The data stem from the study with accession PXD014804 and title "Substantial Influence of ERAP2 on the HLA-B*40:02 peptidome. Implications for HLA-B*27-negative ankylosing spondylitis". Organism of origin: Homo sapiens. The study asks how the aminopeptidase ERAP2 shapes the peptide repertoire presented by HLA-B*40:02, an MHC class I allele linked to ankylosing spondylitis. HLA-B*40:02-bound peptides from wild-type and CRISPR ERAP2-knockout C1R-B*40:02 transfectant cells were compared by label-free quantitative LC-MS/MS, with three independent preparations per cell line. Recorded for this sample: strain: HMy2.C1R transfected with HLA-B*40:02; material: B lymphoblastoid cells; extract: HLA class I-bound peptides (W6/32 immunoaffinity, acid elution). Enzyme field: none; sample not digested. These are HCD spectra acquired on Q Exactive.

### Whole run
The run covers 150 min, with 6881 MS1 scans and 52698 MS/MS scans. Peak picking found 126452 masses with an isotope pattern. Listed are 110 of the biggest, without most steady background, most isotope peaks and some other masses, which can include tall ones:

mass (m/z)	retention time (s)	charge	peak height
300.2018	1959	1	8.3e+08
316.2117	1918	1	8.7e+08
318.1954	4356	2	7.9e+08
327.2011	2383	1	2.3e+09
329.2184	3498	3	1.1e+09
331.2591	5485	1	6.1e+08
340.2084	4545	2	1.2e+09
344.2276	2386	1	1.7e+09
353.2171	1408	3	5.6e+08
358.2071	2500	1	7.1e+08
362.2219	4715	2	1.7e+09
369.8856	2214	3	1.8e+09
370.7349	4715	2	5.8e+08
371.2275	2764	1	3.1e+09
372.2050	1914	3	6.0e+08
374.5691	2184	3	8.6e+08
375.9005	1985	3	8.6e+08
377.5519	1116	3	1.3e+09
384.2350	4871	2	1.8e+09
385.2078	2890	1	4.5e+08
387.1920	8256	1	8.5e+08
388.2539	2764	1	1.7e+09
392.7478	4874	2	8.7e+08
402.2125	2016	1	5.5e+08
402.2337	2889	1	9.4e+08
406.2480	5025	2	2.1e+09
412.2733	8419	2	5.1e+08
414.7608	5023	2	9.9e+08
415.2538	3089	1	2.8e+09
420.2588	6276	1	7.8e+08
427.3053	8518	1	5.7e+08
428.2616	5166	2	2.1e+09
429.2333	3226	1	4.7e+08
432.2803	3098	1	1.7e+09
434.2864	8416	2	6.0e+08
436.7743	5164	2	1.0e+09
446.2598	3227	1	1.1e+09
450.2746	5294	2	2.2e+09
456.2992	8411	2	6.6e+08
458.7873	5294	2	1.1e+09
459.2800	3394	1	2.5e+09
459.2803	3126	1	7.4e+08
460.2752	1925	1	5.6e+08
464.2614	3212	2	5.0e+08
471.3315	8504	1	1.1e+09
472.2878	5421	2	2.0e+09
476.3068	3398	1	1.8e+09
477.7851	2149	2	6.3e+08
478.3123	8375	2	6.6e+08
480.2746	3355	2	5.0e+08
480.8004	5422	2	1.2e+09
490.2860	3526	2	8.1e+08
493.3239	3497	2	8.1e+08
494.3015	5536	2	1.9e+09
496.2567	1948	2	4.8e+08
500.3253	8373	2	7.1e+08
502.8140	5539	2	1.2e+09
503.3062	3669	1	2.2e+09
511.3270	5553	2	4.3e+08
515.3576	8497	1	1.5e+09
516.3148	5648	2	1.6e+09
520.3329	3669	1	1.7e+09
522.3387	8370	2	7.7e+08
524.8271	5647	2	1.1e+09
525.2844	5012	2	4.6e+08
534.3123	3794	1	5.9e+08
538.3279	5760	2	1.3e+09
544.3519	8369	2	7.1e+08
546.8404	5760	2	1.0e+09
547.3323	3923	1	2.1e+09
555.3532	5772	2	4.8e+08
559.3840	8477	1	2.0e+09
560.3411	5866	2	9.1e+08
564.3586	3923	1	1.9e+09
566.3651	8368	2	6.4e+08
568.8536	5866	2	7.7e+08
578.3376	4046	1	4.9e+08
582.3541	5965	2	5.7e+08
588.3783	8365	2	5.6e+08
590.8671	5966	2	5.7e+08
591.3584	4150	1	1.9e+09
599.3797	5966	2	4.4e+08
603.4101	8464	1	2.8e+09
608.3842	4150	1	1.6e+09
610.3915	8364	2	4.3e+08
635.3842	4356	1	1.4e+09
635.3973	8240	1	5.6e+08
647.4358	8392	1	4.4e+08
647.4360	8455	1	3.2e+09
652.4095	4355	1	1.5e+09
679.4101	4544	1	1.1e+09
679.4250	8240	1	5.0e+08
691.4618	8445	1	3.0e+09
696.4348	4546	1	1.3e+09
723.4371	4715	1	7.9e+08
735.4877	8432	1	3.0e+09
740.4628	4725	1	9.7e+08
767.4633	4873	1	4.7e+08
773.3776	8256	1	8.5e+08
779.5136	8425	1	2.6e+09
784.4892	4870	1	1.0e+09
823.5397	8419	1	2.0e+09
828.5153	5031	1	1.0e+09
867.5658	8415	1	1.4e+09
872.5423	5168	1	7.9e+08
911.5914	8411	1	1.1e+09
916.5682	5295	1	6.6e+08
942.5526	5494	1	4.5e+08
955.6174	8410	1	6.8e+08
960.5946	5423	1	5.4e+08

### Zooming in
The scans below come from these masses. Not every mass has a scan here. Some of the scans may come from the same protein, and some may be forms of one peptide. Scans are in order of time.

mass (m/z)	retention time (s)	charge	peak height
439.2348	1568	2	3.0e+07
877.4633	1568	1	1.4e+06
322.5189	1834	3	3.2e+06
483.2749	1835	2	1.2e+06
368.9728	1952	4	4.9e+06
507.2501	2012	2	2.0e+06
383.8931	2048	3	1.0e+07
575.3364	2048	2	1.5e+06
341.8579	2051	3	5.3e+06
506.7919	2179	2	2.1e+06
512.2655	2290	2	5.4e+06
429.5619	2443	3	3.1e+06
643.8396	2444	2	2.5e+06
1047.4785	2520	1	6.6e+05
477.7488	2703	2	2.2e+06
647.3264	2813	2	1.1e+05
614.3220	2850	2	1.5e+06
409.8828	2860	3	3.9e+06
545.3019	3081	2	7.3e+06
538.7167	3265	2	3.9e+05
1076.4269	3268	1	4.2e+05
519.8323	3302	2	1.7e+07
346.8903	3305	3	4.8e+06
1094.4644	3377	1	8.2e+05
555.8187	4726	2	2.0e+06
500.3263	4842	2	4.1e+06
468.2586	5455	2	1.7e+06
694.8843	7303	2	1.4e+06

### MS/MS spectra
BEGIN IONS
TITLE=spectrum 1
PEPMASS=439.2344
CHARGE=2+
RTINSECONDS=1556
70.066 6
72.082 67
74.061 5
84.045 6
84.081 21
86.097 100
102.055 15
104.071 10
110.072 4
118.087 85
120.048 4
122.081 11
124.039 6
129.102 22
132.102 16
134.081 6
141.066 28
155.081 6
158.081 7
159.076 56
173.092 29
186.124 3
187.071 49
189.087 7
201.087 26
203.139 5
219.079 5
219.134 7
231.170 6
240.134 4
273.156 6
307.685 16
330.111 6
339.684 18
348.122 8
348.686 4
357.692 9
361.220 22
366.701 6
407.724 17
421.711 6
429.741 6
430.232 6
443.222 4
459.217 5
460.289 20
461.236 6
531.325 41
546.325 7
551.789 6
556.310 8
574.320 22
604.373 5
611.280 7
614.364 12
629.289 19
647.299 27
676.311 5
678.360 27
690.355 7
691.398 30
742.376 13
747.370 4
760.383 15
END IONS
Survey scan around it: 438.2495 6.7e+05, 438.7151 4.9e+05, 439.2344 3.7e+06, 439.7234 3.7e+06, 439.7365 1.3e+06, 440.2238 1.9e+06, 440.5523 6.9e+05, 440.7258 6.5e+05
Peptide call: GESGKSTIV
P(correct): 0.99
Source protein: Guanine nucleotide-binding protein G(s) subunit alpha isoforms short (GNAS, P63092) (or a close relative)
Peak identities:
- Imm-L/I, 86.097
- y1, 118.087
- Imm-V, 72.082
- a2, 159.076
- b2, 187.071
- y7, 691.398
- b7, 647.299
- Imm-K-17, 84.081
- b7-18, 629.289
- Imm-E, 102.055
- b8, 760.383
- b8-18, 742.376
- int. ST, 189.087
- Imm-E-18, 84.045
- int. SGK, 273.156
- p-18^2+, 430.232
- y2, 231.170
- b5, 459.217
- Imm-T, 74.061
- int. GK, 186.124
Another precursor seems to contribute: AEM(ox)AVSRV (2+), giving b2 201.087, b3 348.122, y3 361.220, y4 460.289, y5 531.325, y6 678.360

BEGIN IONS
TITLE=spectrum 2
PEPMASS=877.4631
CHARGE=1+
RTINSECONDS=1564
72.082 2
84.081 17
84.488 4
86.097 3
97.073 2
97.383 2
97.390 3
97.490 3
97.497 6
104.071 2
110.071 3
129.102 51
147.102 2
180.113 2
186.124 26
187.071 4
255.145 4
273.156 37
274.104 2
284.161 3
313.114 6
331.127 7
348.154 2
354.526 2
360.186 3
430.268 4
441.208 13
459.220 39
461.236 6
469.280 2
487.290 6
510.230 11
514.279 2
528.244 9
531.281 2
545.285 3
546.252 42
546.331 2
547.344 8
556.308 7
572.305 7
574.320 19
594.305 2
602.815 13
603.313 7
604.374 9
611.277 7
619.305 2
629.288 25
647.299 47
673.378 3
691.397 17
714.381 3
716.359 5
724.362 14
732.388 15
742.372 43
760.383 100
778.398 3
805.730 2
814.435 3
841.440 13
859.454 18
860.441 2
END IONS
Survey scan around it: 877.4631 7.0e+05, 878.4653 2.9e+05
Same neutral mass as scan 1, at another charge and at about the same time. The peaks in common include that scan's b2, b5, b7, b8 and y7.
Peptide call: GESGKSTIV
P(correct): 0.99
Source protein: Guanine nucleotide-binding protein G(s) subunit alpha isoforms short (GNAS, P63092) (or a close relative)
Peak identities:
- b8, 760.383
- b7, 647.299
- b8-18, 742.372
- b6, 546.252
- b5, 459.220
- int. SGK, 273.156
- int. GK, 186.124
- b7-18, 629.288
- p-18, 859.454
- Imm-K-17, 84.081
- y7, 691.397
- a8, 732.388
- b5-18, 441.208
- b6-18, 528.244
- y5, 547.344
- b4, 331.127
- b4-18, 313.114
- b2, 187.071
- int. KSTI, 430.268
- int. SGK-18, 255.145
- int. SGKS, 360.186
- Imm-L/I, 86.097
- b3, 274.104
- p-17, 860.441
- Imm-V, 72.082
- a7, 619.305

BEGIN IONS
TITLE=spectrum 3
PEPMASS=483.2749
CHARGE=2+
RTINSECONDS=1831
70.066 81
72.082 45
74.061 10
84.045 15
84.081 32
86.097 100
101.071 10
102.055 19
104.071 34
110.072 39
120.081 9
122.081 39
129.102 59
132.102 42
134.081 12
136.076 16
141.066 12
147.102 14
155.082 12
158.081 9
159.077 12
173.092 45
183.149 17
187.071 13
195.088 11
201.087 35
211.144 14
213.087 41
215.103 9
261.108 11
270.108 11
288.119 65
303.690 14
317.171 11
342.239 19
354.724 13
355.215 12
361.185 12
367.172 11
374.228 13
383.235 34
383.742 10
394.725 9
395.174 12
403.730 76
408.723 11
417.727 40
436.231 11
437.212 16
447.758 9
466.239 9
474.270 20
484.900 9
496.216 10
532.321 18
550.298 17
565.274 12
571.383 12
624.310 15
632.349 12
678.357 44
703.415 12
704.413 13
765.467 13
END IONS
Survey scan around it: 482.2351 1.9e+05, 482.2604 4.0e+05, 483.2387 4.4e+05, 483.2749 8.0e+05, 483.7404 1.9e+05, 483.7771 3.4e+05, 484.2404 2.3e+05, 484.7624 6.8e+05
Peptide call: AEGHTKPIL
P(correct): 0.99
Source protein: Kinesin-like protein KIF21B (KIF21B, O75037)
Peak identities:
- Imm-L/I, 86.097
- Imm-P, 70.066
- a2, 173.092
- y1, 132.102
- b8^2+, 417.727
- Imm-H, 110.072
- b2, 201.087
- y7^2+, 383.235
- Imm-K-17, 84.081
- p-18^2+, 474.270
- y3, 342.239
- Imm-E, 102.055
- Imm-E-18, 84.045
- b6, 624.310
- y7-18^2+, 374.228
- y6^2+, 354.724
- y7, 765.467
- y5, 571.383
- b7^2+, 361.185
- b8-18^2+, 408.723
- b5, 496.216
- Imm-T, 74.061
- y8^2+, 447.758

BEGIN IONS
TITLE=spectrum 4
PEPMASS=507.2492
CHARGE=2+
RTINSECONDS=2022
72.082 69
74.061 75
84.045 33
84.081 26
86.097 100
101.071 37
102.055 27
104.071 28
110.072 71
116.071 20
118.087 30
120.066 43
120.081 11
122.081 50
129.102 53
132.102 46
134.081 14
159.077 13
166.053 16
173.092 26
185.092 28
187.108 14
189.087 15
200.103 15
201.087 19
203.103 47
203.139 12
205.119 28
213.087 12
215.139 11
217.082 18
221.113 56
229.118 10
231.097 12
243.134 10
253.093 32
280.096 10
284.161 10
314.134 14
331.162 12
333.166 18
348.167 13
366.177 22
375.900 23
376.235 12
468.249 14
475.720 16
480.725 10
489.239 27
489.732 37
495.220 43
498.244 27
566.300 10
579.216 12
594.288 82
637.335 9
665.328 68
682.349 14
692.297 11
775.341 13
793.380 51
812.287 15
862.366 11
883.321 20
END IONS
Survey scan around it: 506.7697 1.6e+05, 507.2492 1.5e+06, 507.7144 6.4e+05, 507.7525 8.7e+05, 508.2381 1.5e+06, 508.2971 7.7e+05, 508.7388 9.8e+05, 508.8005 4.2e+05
Peptide call: HDLEVAQTT
P(correct): 0.99
Source protein: GTP-binding nuclear protein Ran (RAN, P62826)
Peak identities:
- Imm-L/I, 86.097
- b5, 594.288
- Imm-T, 74.061
- Imm-H, 110.072
- Imm-V, 72.082
- b6, 665.328
- y2, 221.113
- b7, 793.380
- y2-18, 203.103
- y1, 120.066
- b4, 495.220
- Imm-Q, 101.071
- Imm-E-18, 84.045
- b2, 253.093
- y1-18, 102.055
- p-18^2+, 498.244
- b3, 366.177
- b6^2+, 333.166
- int. AQ, 200.103
- b3-18, 348.167
- y3-18, 331.162
- int. LE-28, 215.139
- int. LE, 243.134
- int. DL, 229.118
- a6, 637.335

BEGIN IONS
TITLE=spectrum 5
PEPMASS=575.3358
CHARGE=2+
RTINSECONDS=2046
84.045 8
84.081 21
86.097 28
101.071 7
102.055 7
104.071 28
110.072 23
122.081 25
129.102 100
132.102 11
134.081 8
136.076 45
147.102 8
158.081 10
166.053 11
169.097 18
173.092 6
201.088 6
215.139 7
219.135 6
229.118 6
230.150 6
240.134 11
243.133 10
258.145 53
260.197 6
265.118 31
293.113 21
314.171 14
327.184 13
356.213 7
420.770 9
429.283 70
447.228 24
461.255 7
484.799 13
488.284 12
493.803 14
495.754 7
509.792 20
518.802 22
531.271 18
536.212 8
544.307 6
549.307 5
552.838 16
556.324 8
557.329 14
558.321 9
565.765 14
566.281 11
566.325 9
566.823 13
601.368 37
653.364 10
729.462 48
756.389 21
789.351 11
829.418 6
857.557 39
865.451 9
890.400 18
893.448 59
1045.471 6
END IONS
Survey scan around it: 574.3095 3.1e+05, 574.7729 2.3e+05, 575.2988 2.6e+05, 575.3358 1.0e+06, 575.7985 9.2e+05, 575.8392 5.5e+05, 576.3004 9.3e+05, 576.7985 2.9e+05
Peptide call: YEKKLRAEL
P(correct): 0.99
Source protein: Pre-mRNA-splicing factor ISY1 homolog (ISY1, Q9ULR0)
Peak identities:
- y7^2+, 429.283
- y6, 729.462
- Imm-Y, 136.076
- y7, 857.557
- y5, 601.368
- a2, 265.118
- Imm-L/I, 86.097
- Imm-K-17, 84.081
- b2, 293.113
- b8^2+, 509.792
- y8^2+, 493.803
- y3-18, 314.171
- p-17^2+, 566.823
- y8-18^2+, 484.799
- y4, 488.284
- y1, 132.102
- y2-18, 243.133
- y7-17^2+, 420.770
- p-18^2+, 566.325
- Imm-E-18, 84.045
- Imm-E, 102.055
- b4, 549.307

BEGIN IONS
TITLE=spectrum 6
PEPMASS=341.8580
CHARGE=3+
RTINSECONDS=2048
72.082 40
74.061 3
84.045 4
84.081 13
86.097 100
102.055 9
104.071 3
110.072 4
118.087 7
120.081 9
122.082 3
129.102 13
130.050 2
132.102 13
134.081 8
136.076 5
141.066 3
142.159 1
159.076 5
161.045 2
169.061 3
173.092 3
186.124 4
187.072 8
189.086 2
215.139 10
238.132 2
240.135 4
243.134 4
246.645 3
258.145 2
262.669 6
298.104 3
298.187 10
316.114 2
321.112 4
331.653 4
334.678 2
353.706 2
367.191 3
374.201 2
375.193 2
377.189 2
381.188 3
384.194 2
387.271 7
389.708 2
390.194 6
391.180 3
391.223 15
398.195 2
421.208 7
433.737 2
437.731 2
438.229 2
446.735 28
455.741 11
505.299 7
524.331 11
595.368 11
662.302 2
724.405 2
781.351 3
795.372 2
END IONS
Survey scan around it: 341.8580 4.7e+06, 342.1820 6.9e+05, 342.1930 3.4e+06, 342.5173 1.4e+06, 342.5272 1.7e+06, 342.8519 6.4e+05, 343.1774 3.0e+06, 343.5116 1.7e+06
Peptide call: LEGEAHRVL
P(correct): 0.99
Source protein: Neutrophil cytosol factor 2 (NCF2, P19878)
Peak identities:
- Imm-L/I, 86.097
- Imm-V, 72.082
- b8^2+, 446.735
- y7^2+, 391.223
- y1, 132.102
- y5, 595.368
- y4, 524.331
- y8^2+, 455.741
- y5^2+, 298.187
- a2, 215.139
- Imm-E, 102.055
- int. EG, 187.072
- y3, 387.271
- y4^2+, 262.669
- int. EG-28, 159.076
- Imm-H, 110.072
- Imm-E-18, 84.045
- b2, 243.134
- int. EGE-18, 298.104
- int. EG-18, 169.061
- y6-18^2+, 353.706
- y6, 724.405
- b8-18^2+, 437.731
- int. EGE, 316.114

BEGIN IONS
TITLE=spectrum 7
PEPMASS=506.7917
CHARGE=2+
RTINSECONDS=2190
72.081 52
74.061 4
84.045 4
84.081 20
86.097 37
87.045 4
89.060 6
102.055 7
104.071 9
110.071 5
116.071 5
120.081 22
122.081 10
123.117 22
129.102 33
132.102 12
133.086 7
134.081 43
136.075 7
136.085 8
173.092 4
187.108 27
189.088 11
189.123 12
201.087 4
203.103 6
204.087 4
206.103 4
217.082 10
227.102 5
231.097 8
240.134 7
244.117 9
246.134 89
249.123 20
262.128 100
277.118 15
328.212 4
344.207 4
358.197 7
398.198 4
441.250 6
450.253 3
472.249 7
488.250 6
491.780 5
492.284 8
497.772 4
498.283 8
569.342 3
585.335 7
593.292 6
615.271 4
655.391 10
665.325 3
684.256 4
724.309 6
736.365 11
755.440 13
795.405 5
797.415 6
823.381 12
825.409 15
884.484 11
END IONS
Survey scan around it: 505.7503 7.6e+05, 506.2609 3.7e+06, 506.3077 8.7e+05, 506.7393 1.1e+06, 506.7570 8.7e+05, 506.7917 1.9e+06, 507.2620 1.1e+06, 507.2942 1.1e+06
Peptide call: KEGILPERA
P(correct): 0.75
Other candidates: something unlisted (0.25)
Source protein: Alpha-endosulfine (ENSA, O43768), if the peptide is right
Peak identities:
- Imm-L/I, 86.097
- Imm-K-17, 84.081
- y7, 755.440
- y8, 884.484
- p-17^2+, 498.283
- Imm-E, 102.055
- y5, 585.335
- b2-18, 240.134
- y4, 472.249
- Imm-E-18, 84.045

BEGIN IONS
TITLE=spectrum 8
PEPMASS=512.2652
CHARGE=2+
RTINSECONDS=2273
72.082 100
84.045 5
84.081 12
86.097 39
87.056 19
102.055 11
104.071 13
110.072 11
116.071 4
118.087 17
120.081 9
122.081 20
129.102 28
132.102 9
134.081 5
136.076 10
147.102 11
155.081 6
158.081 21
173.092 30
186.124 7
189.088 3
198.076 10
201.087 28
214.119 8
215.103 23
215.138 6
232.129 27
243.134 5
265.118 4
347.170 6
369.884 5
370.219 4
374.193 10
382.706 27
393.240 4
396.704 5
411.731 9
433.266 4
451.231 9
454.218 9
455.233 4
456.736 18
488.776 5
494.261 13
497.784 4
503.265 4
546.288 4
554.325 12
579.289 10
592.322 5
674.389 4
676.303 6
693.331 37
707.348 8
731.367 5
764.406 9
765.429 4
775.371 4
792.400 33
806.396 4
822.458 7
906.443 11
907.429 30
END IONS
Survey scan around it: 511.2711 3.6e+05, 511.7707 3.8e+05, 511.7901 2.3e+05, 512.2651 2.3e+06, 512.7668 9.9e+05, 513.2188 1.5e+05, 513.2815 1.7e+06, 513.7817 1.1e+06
Peptide call: AELHQNVNV
P(correct): 0.99
Source protein: Vacuolar protein sorting-associated protein 35 (VPS35, Q96QK1)
Peak identities:
- Imm-V, 72.082
- Imm-L/I, 86.097
- b6, 693.331
- b7, 792.400
- a2, 173.092
- b2, 201.087
- y2, 232.129
- y2-17, 215.103
- Imm-N, 87.056
- y1, 118.087
- Imm-E, 102.055
- Imm-H, 110.072
- b8, 906.443
- b5, 579.289
- b4, 451.231
- a7, 764.406
- y2-18, 214.119
- b6^2+, 347.170
- b6-17, 676.303
- int. EL-28, 215.138
- int. EL, 243.134
- b7^2+, 396.704
- Imm-E-18, 84.045
- p-18^2+, 503.265
- b7-17, 775.371

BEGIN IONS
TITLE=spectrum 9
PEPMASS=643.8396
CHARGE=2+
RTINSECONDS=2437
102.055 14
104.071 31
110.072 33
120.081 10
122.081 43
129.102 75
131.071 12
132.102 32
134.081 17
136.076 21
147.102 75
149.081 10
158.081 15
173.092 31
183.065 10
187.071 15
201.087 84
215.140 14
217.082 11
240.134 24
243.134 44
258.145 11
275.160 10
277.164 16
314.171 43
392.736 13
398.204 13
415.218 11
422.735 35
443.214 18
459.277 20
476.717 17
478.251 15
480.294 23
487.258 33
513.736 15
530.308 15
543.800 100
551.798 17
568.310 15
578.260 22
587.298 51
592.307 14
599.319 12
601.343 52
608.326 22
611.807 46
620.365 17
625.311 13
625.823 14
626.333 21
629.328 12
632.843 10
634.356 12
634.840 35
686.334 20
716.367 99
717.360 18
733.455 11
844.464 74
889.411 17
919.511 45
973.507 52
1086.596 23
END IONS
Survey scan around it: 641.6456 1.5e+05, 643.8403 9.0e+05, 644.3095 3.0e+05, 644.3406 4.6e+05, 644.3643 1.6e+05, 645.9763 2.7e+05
Peptide call: AELEKDAQNRL
P(correct): 0.99
Source protein: Transcriptional regulator QRICH1 (QRICH1, Q2TAL8)
Peak identities:
- y9^2+, 543.800
- y6, 716.367
- b2, 201.087
- y7, 844.464
- y5, 601.343
- y8, 973.507
- int. EL, 243.134
- b3, 314.171
- p-18^2+, 634.840
- y7^2+, 422.735
- y8^2+, 487.258
- y1, 132.102
- a2, 173.092
- int. EK-18, 240.134
- y9, 1086.596
- y10^2+, 608.326
- b6, 686.334
- b4, 443.214
- y4, 530.308
- int. DA, 187.071
- y8-18^2+, 478.251
- int. EL-28, 215.140
- Imm-E, 102.055
- y10-18^2+, 599.319
- int. EK, 258.145
- a4, 415.218

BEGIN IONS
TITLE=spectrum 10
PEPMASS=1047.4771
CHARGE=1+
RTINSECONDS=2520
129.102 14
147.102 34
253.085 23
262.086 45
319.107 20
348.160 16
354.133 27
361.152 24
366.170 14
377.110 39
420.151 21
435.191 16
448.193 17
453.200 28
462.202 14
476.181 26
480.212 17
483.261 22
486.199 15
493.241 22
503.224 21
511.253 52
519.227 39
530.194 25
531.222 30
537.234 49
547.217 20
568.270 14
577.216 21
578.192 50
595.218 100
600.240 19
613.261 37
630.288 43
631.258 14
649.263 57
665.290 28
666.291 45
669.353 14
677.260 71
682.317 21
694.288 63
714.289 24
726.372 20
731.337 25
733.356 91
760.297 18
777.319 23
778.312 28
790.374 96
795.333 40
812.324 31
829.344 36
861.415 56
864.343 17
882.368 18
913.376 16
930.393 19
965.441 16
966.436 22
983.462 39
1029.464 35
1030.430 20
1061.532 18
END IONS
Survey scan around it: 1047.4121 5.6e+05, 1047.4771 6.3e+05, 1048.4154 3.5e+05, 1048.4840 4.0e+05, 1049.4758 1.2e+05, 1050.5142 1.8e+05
Peptide call: GEAGPVGNM(ox)TV
P(correct): 0.99
Source protein: General transcription factor 3C polypeptide 2 (GTF3C2, Q8WUA4)
Peak identities:
- y8, 790.374
- y7, 733.356
- y9, 861.415
- b6, 511.253
- y5, 537.234
- y5-18, 519.227
- b9, 829.344
- p-18, 1029.464
- b9-17, 812.324
- b8-17, 665.290
- b6-18, 493.241
- b8, 682.317
- int. GNM(ox), 319.107
- b10, 930.393
- y4, 480.212
- b10-17, 913.376
- y3-18, 348.160
- y7-64, 669.353
- b7, 568.270
- y4-18, 462.202
- y3, 366.170

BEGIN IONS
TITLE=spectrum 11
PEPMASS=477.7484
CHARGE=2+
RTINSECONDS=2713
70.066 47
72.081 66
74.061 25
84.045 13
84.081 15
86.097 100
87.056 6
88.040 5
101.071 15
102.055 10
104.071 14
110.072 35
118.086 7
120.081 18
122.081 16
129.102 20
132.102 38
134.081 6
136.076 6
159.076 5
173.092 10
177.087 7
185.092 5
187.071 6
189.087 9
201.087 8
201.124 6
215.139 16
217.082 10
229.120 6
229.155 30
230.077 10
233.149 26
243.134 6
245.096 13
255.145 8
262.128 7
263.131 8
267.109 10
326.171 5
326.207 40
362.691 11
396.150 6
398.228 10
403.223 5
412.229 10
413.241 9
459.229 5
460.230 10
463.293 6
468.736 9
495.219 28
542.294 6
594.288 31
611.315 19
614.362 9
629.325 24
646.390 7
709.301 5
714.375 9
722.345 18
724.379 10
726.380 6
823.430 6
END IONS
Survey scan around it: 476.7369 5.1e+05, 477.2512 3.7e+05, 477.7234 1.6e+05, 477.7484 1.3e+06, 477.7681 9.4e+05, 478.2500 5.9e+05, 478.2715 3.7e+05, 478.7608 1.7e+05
Peptide call: HEEVVQTL
P(correct): 0.99
Source protein: Transcriptional regulator QRICH1 (QRICH1, Q2TAL8)
Peak identities:
- Imm-L/I, 86.097
- Imm-V, 72.081
- y1, 132.102
- Imm-H, 110.072
- b5, 594.288
- b4, 495.219
- y2, 233.149
- Imm-T, 74.061
- b6, 722.345
- y2-18, 215.139
- Imm-Q, 101.071
- Imm-E-18, 84.045
- b2, 267.109
- Imm-E, 102.055
- b3, 396.150

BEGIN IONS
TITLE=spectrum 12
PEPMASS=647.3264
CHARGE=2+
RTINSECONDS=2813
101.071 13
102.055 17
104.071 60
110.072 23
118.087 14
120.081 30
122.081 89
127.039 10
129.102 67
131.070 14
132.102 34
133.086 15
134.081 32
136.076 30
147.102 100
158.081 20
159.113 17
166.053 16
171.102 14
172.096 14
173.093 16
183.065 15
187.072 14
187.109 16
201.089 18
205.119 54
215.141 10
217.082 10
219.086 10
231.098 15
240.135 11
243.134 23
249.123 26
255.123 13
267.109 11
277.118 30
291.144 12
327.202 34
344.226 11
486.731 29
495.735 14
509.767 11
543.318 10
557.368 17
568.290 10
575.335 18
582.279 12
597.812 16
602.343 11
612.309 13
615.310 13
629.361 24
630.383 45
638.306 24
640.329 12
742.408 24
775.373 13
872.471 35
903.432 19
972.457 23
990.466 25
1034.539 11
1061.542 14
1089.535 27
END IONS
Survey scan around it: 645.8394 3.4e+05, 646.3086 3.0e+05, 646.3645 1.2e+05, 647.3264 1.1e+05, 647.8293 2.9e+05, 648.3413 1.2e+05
Peptide call: AERPASYQSVSV
P(correct): 0.98
Source protein: Serine racemase (SRR, Q9GZT4)
Peak identities:
- y2, 205.119
- Imm-Y, 136.076
- b9-18^2+, 486.731
- b10, 1089.535
- b9, 990.466
- b9-18, 972.457
- b8, 903.432
- b2, 201.089
- Imm-E, 102.055
- a2, 173.093
- y2-18, 187.109
- a10, 1061.542
- b9^2+, 495.735
- y1, 118.087
- Imm-Q, 101.071
- b6, 612.309
- b7, 775.373

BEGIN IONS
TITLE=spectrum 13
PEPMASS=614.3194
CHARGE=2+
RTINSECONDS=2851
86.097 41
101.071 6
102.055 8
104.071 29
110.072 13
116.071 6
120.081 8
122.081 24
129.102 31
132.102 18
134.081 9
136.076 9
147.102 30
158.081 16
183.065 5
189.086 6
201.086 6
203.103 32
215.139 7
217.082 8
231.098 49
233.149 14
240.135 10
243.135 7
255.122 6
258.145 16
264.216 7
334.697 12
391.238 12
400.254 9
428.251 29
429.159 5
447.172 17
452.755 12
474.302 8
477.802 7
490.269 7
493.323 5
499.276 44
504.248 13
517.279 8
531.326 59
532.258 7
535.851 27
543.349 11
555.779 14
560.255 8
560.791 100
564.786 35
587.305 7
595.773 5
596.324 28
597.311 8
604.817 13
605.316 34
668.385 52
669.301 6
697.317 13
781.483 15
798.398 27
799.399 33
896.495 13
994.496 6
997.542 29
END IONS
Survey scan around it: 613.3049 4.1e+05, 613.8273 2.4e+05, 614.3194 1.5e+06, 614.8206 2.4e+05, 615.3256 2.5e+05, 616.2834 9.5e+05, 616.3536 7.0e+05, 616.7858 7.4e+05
Peptide call: TETDLHGSLRV
P(correct): 0.99
Source protein: Ubiquitin-conjugating enzyme E2 Z (UBE2Z, Q9H832)
Peak identities:
- y5, 531.326
- y6, 668.385
- b2, 231.098
- y9^2+, 499.276
- Imm-L/I, 86.097
- p-18^2+, 605.316
- a2, 203.103
- y9, 997.542
- b4, 447.172
- int. GSL, 258.145
- b10^2+, 555.779
- b6, 697.317
- Imm-H, 110.072
- y8, 896.495
- y7^2+, 391.238
- y6^2+, 334.697
- int. GSL-18, 240.135
- Imm-E, 102.055
- y4, 474.302
- int. TD, 217.082
- b5, 560.255
- y9-18^2+, 490.269
- a5, 532.258
- int. TD-28, 189.086
- b4-18, 429.159

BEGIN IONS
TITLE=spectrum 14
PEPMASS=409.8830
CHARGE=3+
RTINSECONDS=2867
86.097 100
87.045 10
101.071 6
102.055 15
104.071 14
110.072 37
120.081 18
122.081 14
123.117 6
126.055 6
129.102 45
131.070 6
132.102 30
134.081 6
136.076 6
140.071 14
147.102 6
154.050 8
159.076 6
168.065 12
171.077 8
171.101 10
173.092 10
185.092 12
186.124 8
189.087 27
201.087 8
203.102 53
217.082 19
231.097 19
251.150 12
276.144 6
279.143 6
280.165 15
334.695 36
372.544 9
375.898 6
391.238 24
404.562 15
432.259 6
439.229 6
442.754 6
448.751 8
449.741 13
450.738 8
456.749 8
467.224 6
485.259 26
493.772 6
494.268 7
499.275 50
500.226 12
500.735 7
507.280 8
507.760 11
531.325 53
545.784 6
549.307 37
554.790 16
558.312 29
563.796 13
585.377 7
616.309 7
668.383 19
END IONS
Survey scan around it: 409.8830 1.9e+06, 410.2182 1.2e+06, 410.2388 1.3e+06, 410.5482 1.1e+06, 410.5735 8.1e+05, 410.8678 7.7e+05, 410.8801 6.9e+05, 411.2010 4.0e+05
Same neutral mass as scan 13, in a different charge state and at about the same time. The peaks in common include scan 13's b2, y5, y6, y6^2+, y7^2+ and y9^2+.
Peptide call: TETDLHGSLRV
P(correct): 0.99
Source protein: Ubiquitin-conjugating enzyme E2 Z (UBE2Z, Q9H832)
Peak identities:
- Imm-L/I, 86.097
- y5, 531.325
- a2, 203.102
- y9^2+, 499.275
- Imm-H, 110.072
- y6^2+, 334.695
- int. TD-28, 189.087
- y7^2+, 391.238
- y6, 668.383
- b2, 231.097
- int. TD, 217.082
- y10-18^2+, 554.790
- Imm-E, 102.055
- y10^2+, 563.796
- int. LH, 251.150
- y8^2+, 448.751
- int. TDLH, 467.224

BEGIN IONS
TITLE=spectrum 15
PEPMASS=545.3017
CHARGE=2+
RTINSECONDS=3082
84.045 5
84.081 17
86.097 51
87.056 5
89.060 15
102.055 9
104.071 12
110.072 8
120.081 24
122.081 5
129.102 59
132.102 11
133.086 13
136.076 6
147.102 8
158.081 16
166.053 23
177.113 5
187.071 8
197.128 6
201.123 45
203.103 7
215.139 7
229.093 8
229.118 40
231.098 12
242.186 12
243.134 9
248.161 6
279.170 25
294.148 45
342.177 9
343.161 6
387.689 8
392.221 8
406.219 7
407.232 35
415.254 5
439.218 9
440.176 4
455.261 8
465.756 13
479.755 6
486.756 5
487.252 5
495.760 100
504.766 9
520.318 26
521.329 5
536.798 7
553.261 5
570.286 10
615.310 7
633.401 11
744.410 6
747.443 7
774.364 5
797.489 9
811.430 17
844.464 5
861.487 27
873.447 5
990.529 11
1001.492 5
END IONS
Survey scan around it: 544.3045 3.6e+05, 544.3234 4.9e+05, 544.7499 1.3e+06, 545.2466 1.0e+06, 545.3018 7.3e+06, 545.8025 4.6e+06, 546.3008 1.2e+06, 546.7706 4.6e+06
Peptide call: VENNLILKM(ox)
P(correct): 0.99
Source protein: 3-phosphoinositide-dependent protein kinase 1 (PDPK1, O15530)
Peak identities:
- Imm-L/I, 86.097
- a2, 201.123
- y2, 294.148
- b2, 229.118
- y3, 407.232
- y7, 861.487
- y4, 520.318
- y1, 166.053
- Imm-K-17, 84.081
- int. LK, 242.186
- y8, 990.529
- y5, 633.401
- b5, 570.286
- int. NNL, 342.177
- Imm-E, 102.055
- y7-64, 797.489
- int. NNLI, 455.261
- int. NN, 229.093
- y6, 747.443
- b3, 343.161
- y8-17^2+, 487.252
- b5-17, 553.261
- Imm-E-18, 84.045
- Imm-N, 87.056
- y7-17, 844.464
- b4-17, 440.176

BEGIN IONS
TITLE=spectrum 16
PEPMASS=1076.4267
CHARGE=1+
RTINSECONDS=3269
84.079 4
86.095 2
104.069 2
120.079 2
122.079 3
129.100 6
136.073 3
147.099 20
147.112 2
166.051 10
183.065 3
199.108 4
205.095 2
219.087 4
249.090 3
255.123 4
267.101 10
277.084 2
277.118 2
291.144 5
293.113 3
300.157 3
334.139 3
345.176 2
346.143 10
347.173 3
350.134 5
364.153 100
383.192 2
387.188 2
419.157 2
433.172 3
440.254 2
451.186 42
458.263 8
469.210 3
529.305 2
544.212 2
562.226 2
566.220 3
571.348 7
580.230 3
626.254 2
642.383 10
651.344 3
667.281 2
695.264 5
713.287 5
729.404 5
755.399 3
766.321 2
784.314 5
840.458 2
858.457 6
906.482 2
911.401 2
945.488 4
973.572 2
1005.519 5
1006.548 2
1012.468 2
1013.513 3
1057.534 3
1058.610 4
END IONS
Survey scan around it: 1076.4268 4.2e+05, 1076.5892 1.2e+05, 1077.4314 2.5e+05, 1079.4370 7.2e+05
Peptide call: YEGFESPTM(ox)
P(correct): 0.99
Source protein: Bromodomain-containing protein 2 (BRD2, P25440)
Peak identities:
- y3, 364.153
- y4, 451.186
- y1, 166.051
- y3-18, 346.143
- y2, 267.101
- y7, 784.314
- b3, 350.134
- b6-18, 695.264
- int. PT, 199.108
- y4-18, 433.172
- y2-18, 249.090
- b2, 293.113
- y5, 580.230
- Imm-Y, 136.073
- y3-64, 300.157
- int. EGF, 334.139
- Imm-F, 120.079
- int. FE, 277.118
- y4-64, 387.188
- int. GF, 205.095

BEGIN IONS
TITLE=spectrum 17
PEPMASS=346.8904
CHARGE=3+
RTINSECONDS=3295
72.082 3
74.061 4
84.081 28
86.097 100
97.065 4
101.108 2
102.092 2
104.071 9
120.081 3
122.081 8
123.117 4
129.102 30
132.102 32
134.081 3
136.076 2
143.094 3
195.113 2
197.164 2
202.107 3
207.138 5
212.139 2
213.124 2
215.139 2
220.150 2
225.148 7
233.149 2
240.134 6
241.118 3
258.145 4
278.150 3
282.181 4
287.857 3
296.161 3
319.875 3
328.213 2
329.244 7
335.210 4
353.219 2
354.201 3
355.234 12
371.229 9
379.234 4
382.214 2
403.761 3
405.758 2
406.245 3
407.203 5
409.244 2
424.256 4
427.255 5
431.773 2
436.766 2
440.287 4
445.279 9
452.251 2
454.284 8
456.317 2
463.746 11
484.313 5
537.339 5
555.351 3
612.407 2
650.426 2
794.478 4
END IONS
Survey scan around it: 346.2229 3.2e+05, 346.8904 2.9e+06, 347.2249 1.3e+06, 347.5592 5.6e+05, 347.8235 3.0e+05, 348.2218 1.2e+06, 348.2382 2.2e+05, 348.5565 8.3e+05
Peptide call: KELIKPPTI
P(correct): 0.99
Source protein: AP-3 complex subunit mu-1 (AP3M1, Q9Y2T2) (or a close relative)
Peak identities:
- Imm-L/I, 86.097
- y1, 132.102
- Imm-K-17, 84.081
- b6^2+, 355.234
- b3, 371.229
- b8-18^2+, 445.279
- b8^2+, 454.284
- b2-18, 240.134
- b4, 484.313
- y4, 427.255
- y5-18, 537.339
- int. KPPT, 424.256
- Imm-T, 74.061
- b2, 258.145
- y5, 555.351
- b3-17, 354.201
- b2-17, 241.118
- b7^2+, 403.761
- int. PPT-18, 278.150
- int. PPT, 296.161
- y2-18, 215.139
- a1, 101.108
- a4, 456.317
- y4-18, 409.244
- b3-18, 353.219
- b5, 612.407
- y2, 233.149
- y6-18, 650.426
- int. PP, 195.113

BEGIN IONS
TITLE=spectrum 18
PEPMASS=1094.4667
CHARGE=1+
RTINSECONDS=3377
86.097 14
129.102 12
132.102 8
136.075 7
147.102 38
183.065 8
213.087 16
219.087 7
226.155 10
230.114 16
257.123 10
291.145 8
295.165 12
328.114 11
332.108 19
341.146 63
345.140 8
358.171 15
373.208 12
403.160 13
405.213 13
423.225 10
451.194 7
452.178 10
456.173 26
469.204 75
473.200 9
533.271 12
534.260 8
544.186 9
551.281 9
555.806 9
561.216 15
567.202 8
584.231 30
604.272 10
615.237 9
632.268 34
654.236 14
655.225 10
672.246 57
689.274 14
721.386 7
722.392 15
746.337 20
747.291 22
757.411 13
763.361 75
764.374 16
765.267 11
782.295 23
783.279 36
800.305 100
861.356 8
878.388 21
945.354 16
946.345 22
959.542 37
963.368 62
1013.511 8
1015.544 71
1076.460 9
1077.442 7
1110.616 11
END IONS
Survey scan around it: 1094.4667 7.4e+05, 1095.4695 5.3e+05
Peptide call: SEDPDQQYL
P(correct): 0.99
Source protein: Vacuolar protein sorting-associated protein 35 (VPS35, Q96QK1)
Peak identities:
- b7, 800.305
- int. PDQQ, 469.204
- y6, 763.361
- int. PDQ, 341.146
- b8, 963.368
- b6, 672.246
- b7-17, 783.279
- int. PDQQY, 632.268
- int. DPDQ, 456.173
- b7-18, 782.295
- b8-17, 946.345
- y7, 878.388
- y6-17, 746.337
- b3, 332.108
- b8-18, 945.354
- int. DP, 213.087
- Imm-L/I, 86.097
- b6-18, 654.236
- y3-18, 405.213
- y4-18, 533.271
- y2, 295.165
- int. DPD, 328.114
- b6-17, 655.225
- int. QQ, 257.123
- y3, 423.225
- y4, 551.281
- b5, 544.186
- p-18, 1076.460
- y7-17, 861.356
- y1, 132.102
- y4-17, 534.260
- Imm-Y, 136.075
- p-17, 1077.442

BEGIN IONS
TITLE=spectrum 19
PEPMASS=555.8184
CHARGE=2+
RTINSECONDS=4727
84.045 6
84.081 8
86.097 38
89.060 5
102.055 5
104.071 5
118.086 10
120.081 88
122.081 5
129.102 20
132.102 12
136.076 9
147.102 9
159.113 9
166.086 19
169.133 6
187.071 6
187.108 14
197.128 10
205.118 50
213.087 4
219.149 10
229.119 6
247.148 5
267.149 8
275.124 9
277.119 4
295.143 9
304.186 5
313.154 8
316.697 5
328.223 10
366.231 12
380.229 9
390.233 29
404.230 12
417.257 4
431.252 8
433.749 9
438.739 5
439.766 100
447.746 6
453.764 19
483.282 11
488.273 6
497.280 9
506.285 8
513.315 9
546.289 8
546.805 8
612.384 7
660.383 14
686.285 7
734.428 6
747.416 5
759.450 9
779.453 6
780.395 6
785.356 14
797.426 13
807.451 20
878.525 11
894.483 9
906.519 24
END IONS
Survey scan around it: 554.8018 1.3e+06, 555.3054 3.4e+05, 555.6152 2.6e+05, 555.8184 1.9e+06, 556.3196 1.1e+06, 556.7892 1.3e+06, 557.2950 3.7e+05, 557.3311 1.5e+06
Peptide call: RDKLFFVSV
P(correct): 0.90
Source protein: AP-3 complex subunit mu-1 (AP3M1, Q9Y2T2)
Peak identities:
- Imm-F, 120.081
- y2, 205.118
- Imm-L/I, 86.097
- b7, 906.519
- b6, 807.451
- b7^2+, 453.764
- b5, 660.383
- y2-18, 187.108
- b6^2+, 404.230
- a7, 878.525
- y1, 118.086
- b8^2+, 497.280
- b4, 513.315
- Imm-K-17, 84.081
- b8-18^2+, 488.273
- a6, 779.453
- y3, 304.186

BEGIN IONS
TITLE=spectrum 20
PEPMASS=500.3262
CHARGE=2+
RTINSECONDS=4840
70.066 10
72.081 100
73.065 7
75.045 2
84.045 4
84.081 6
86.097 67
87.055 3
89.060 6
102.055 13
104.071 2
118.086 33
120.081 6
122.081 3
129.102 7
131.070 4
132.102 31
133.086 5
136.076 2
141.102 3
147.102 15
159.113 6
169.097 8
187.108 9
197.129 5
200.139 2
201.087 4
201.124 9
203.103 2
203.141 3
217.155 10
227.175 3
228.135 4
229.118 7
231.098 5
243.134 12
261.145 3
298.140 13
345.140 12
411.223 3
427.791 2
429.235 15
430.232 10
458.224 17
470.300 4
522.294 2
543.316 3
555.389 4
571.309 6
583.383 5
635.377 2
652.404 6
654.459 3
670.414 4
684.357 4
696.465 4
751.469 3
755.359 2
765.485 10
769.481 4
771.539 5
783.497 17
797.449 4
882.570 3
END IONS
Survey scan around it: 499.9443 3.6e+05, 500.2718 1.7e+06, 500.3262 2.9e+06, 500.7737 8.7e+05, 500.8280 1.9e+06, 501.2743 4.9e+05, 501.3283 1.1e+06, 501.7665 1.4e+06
Peptide call: VEKILLSVV
P(correct): 0.99
Source protein: Ubiquitin-conjugating enzyme E2 G2 (UBE2G2, P60604)
Peak identities:
- Imm-V, 72.081
- Imm-L/I, 86.097
- y1, 118.086
- b7, 783.497
- Imm-E, 102.055
- y2, 217.155
- b7-18, 765.485
- int. SV, 187.108
- a2, 201.124
- int. SV-18, 169.097
- b2, 229.118
- int. SV-28, 159.113
- Imm-K-17, 84.081
- y7, 771.539
- b5, 583.383
- a5, 555.389
- Imm-E-18, 84.045
- b6, 696.465
- b4, 470.300
- b8, 882.570
- int. IL, 227.175
Another precursor seems to contribute: TENIIPAEI (2+), giving y1 132.102, b2 231.098, y2 261.145, b3 345.140, y4 429.235, b4 458.224, b5 571.309

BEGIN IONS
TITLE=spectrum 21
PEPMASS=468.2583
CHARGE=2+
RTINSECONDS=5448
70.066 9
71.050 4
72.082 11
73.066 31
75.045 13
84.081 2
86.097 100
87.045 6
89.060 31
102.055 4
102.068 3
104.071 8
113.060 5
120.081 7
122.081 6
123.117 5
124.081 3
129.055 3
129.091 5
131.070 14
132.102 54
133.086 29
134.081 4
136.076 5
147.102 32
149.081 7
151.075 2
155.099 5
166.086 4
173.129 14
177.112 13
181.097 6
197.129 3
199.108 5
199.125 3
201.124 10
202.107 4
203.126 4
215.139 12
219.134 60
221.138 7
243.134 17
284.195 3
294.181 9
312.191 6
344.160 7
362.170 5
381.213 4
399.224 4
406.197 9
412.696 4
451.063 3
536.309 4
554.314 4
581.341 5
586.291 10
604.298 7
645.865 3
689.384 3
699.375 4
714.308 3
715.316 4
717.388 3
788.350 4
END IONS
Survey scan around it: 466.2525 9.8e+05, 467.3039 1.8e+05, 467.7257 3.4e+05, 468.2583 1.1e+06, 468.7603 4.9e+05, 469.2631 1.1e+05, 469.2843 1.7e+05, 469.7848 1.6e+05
Peptide call: LEYPTISL
P(correct): 0.98
Source protein: Methylosome subunit pICln (CLNS1A, P54105)
Peak identities:
- Imm-L/I, 86.097
- y2, 219.134
- y1, 132.102
- b2, 243.134
- a2, 215.139
- b5-18, 586.291
- y2-18, 201.124
- b3, 406.197
- Imm-P, 70.066
- int. PTI-18, 294.181
- b5, 604.298
- int. YPT-18, 344.160
- int. PT-18, 181.097
- int. PTI, 312.191
- Imm-Y, 136.076
- int. PT, 199.108
- int. YPT, 362.170
- b6-18, 699.375
- int. PTIS, 399.224
- Imm-E, 102.055
- b6, 717.388
- a6, 689.384

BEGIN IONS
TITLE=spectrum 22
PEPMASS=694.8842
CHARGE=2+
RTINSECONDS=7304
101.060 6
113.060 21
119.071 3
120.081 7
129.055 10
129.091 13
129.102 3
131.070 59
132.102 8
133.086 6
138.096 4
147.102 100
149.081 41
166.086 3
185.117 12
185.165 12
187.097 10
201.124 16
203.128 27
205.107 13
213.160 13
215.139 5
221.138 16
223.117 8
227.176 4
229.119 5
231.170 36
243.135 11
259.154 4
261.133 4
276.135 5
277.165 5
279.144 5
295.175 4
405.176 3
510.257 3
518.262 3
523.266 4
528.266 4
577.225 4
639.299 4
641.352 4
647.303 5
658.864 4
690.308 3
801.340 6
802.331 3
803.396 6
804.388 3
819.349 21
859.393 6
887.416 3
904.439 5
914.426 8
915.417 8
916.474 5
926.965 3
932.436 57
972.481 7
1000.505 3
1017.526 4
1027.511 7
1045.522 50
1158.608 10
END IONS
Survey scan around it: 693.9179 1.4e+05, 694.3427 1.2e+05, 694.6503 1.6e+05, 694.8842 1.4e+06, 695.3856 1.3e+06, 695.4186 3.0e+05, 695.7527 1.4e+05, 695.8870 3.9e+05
Peptide call: LEFQEGDIILVL
P(correct): 0.90
Source protein: Neutrophil cytosol factor 2 (NCF2, P19878)
Peak identities:
- b8, 932.436
- b9, 1045.522
- y2, 231.170
- b7, 819.349
- y2-18, 213.160
- b2, 243.135
- b10, 1158.608
- y1, 132.102
- b8-18, 914.426
- b8-17, 915.417
- b9-18, 1027.511
- Imm-F, 120.081
- b7-18, 801.340
- a2, 215.139
- b5, 647.303
- a8, 904.439
- a9, 1017.526
- b4, 518.262
- int. EFQ, 405.176
- b7-17, 802.331

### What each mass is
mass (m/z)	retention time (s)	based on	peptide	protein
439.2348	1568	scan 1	GESGKSTIV	GNAS (or a close relative)
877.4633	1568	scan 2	GESGKSTIV	GNAS (or a close relative)
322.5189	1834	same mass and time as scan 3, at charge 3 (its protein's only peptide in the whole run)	AEGHTKPIL	KIF21B (rests on one peptide)
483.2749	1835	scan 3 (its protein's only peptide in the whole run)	AEGHTKPIL	KIF21B (rests on one peptide)
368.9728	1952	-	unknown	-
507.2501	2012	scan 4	HDLEVAQTT	RAN
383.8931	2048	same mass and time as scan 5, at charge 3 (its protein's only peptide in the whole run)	YEKKLRAEL	ISY1 (rests on one peptide)
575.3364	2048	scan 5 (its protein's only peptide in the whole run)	YEKKLRAEL	ISY1 (rests on one peptide)
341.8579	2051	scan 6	LEGEAHRVL	NCF2
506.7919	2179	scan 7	KEGILPERA (uncertain)	ENSA, if the peptide is right
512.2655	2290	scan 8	AELHQNVNV	VPS35
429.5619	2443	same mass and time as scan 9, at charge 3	AELEKDAQNRL	QRICH1
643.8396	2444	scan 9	AELEKDAQNRL	QRICH1
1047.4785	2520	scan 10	GEAGPVGNM(ox)TV	GTF3C2
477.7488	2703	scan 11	HEEVVQTL	QRICH1
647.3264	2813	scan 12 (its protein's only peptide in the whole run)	AERPASYQSVSV	SRR (rests on one peptide)
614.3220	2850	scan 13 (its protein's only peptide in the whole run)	TETDLHGSLRV	UBE2Z (rests on one peptide)
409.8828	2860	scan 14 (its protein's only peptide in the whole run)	TETDLHGSLRV	UBE2Z (rests on one peptide)
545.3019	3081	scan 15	VENNLILKM(ox)	PDPK1
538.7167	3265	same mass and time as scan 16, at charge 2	YEGFESPTM(ox)	BRD2
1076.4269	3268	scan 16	YEGFESPTM(ox)	BRD2
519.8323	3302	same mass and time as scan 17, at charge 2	KELIKPPTI	AP3M1 (or a close relative)
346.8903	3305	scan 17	KELIKPPTI	AP3M1 (or a close relative)
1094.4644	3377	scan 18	SEDPDQQYL	VPS35
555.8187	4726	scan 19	RDKLFFVSV	AP3M1
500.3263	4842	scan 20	VEKILLSVV	UBE2G2
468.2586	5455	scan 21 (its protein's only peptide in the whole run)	LEYPTISL	CLNS1A (rests on one peptide)
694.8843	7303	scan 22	LEFQEGDIILVL	NCF2

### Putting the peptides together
- Scans 6 and 22: 2 peptides of Neutrophil cytosol factor 2 (NCF2, P19878). These scans cover residues 240-248 and 476-487 of its 526 residues.
- Scans 8 and 18: 2 peptides of Vacuolar protein sorting-associated protein 35 (VPS35, Q96QK1). These scans cover residues 287-295 and 500-508 of its 796 residues.
- Scans 9 and 11: 2 peptides of Transcriptional regulator QRICH1 (QRICH1, Q2TAL8). These scans cover residues 372-379 and 491-501 of its 776 residues.
- Scans 17 and 19: 2 peptides of AP-3 complex subunit mu-1 (AP3M1, Q9Y2T2). These scans cover residues 61-69 and 131-139 of its 418 residues. 1 of the peptides could also come from a close relative.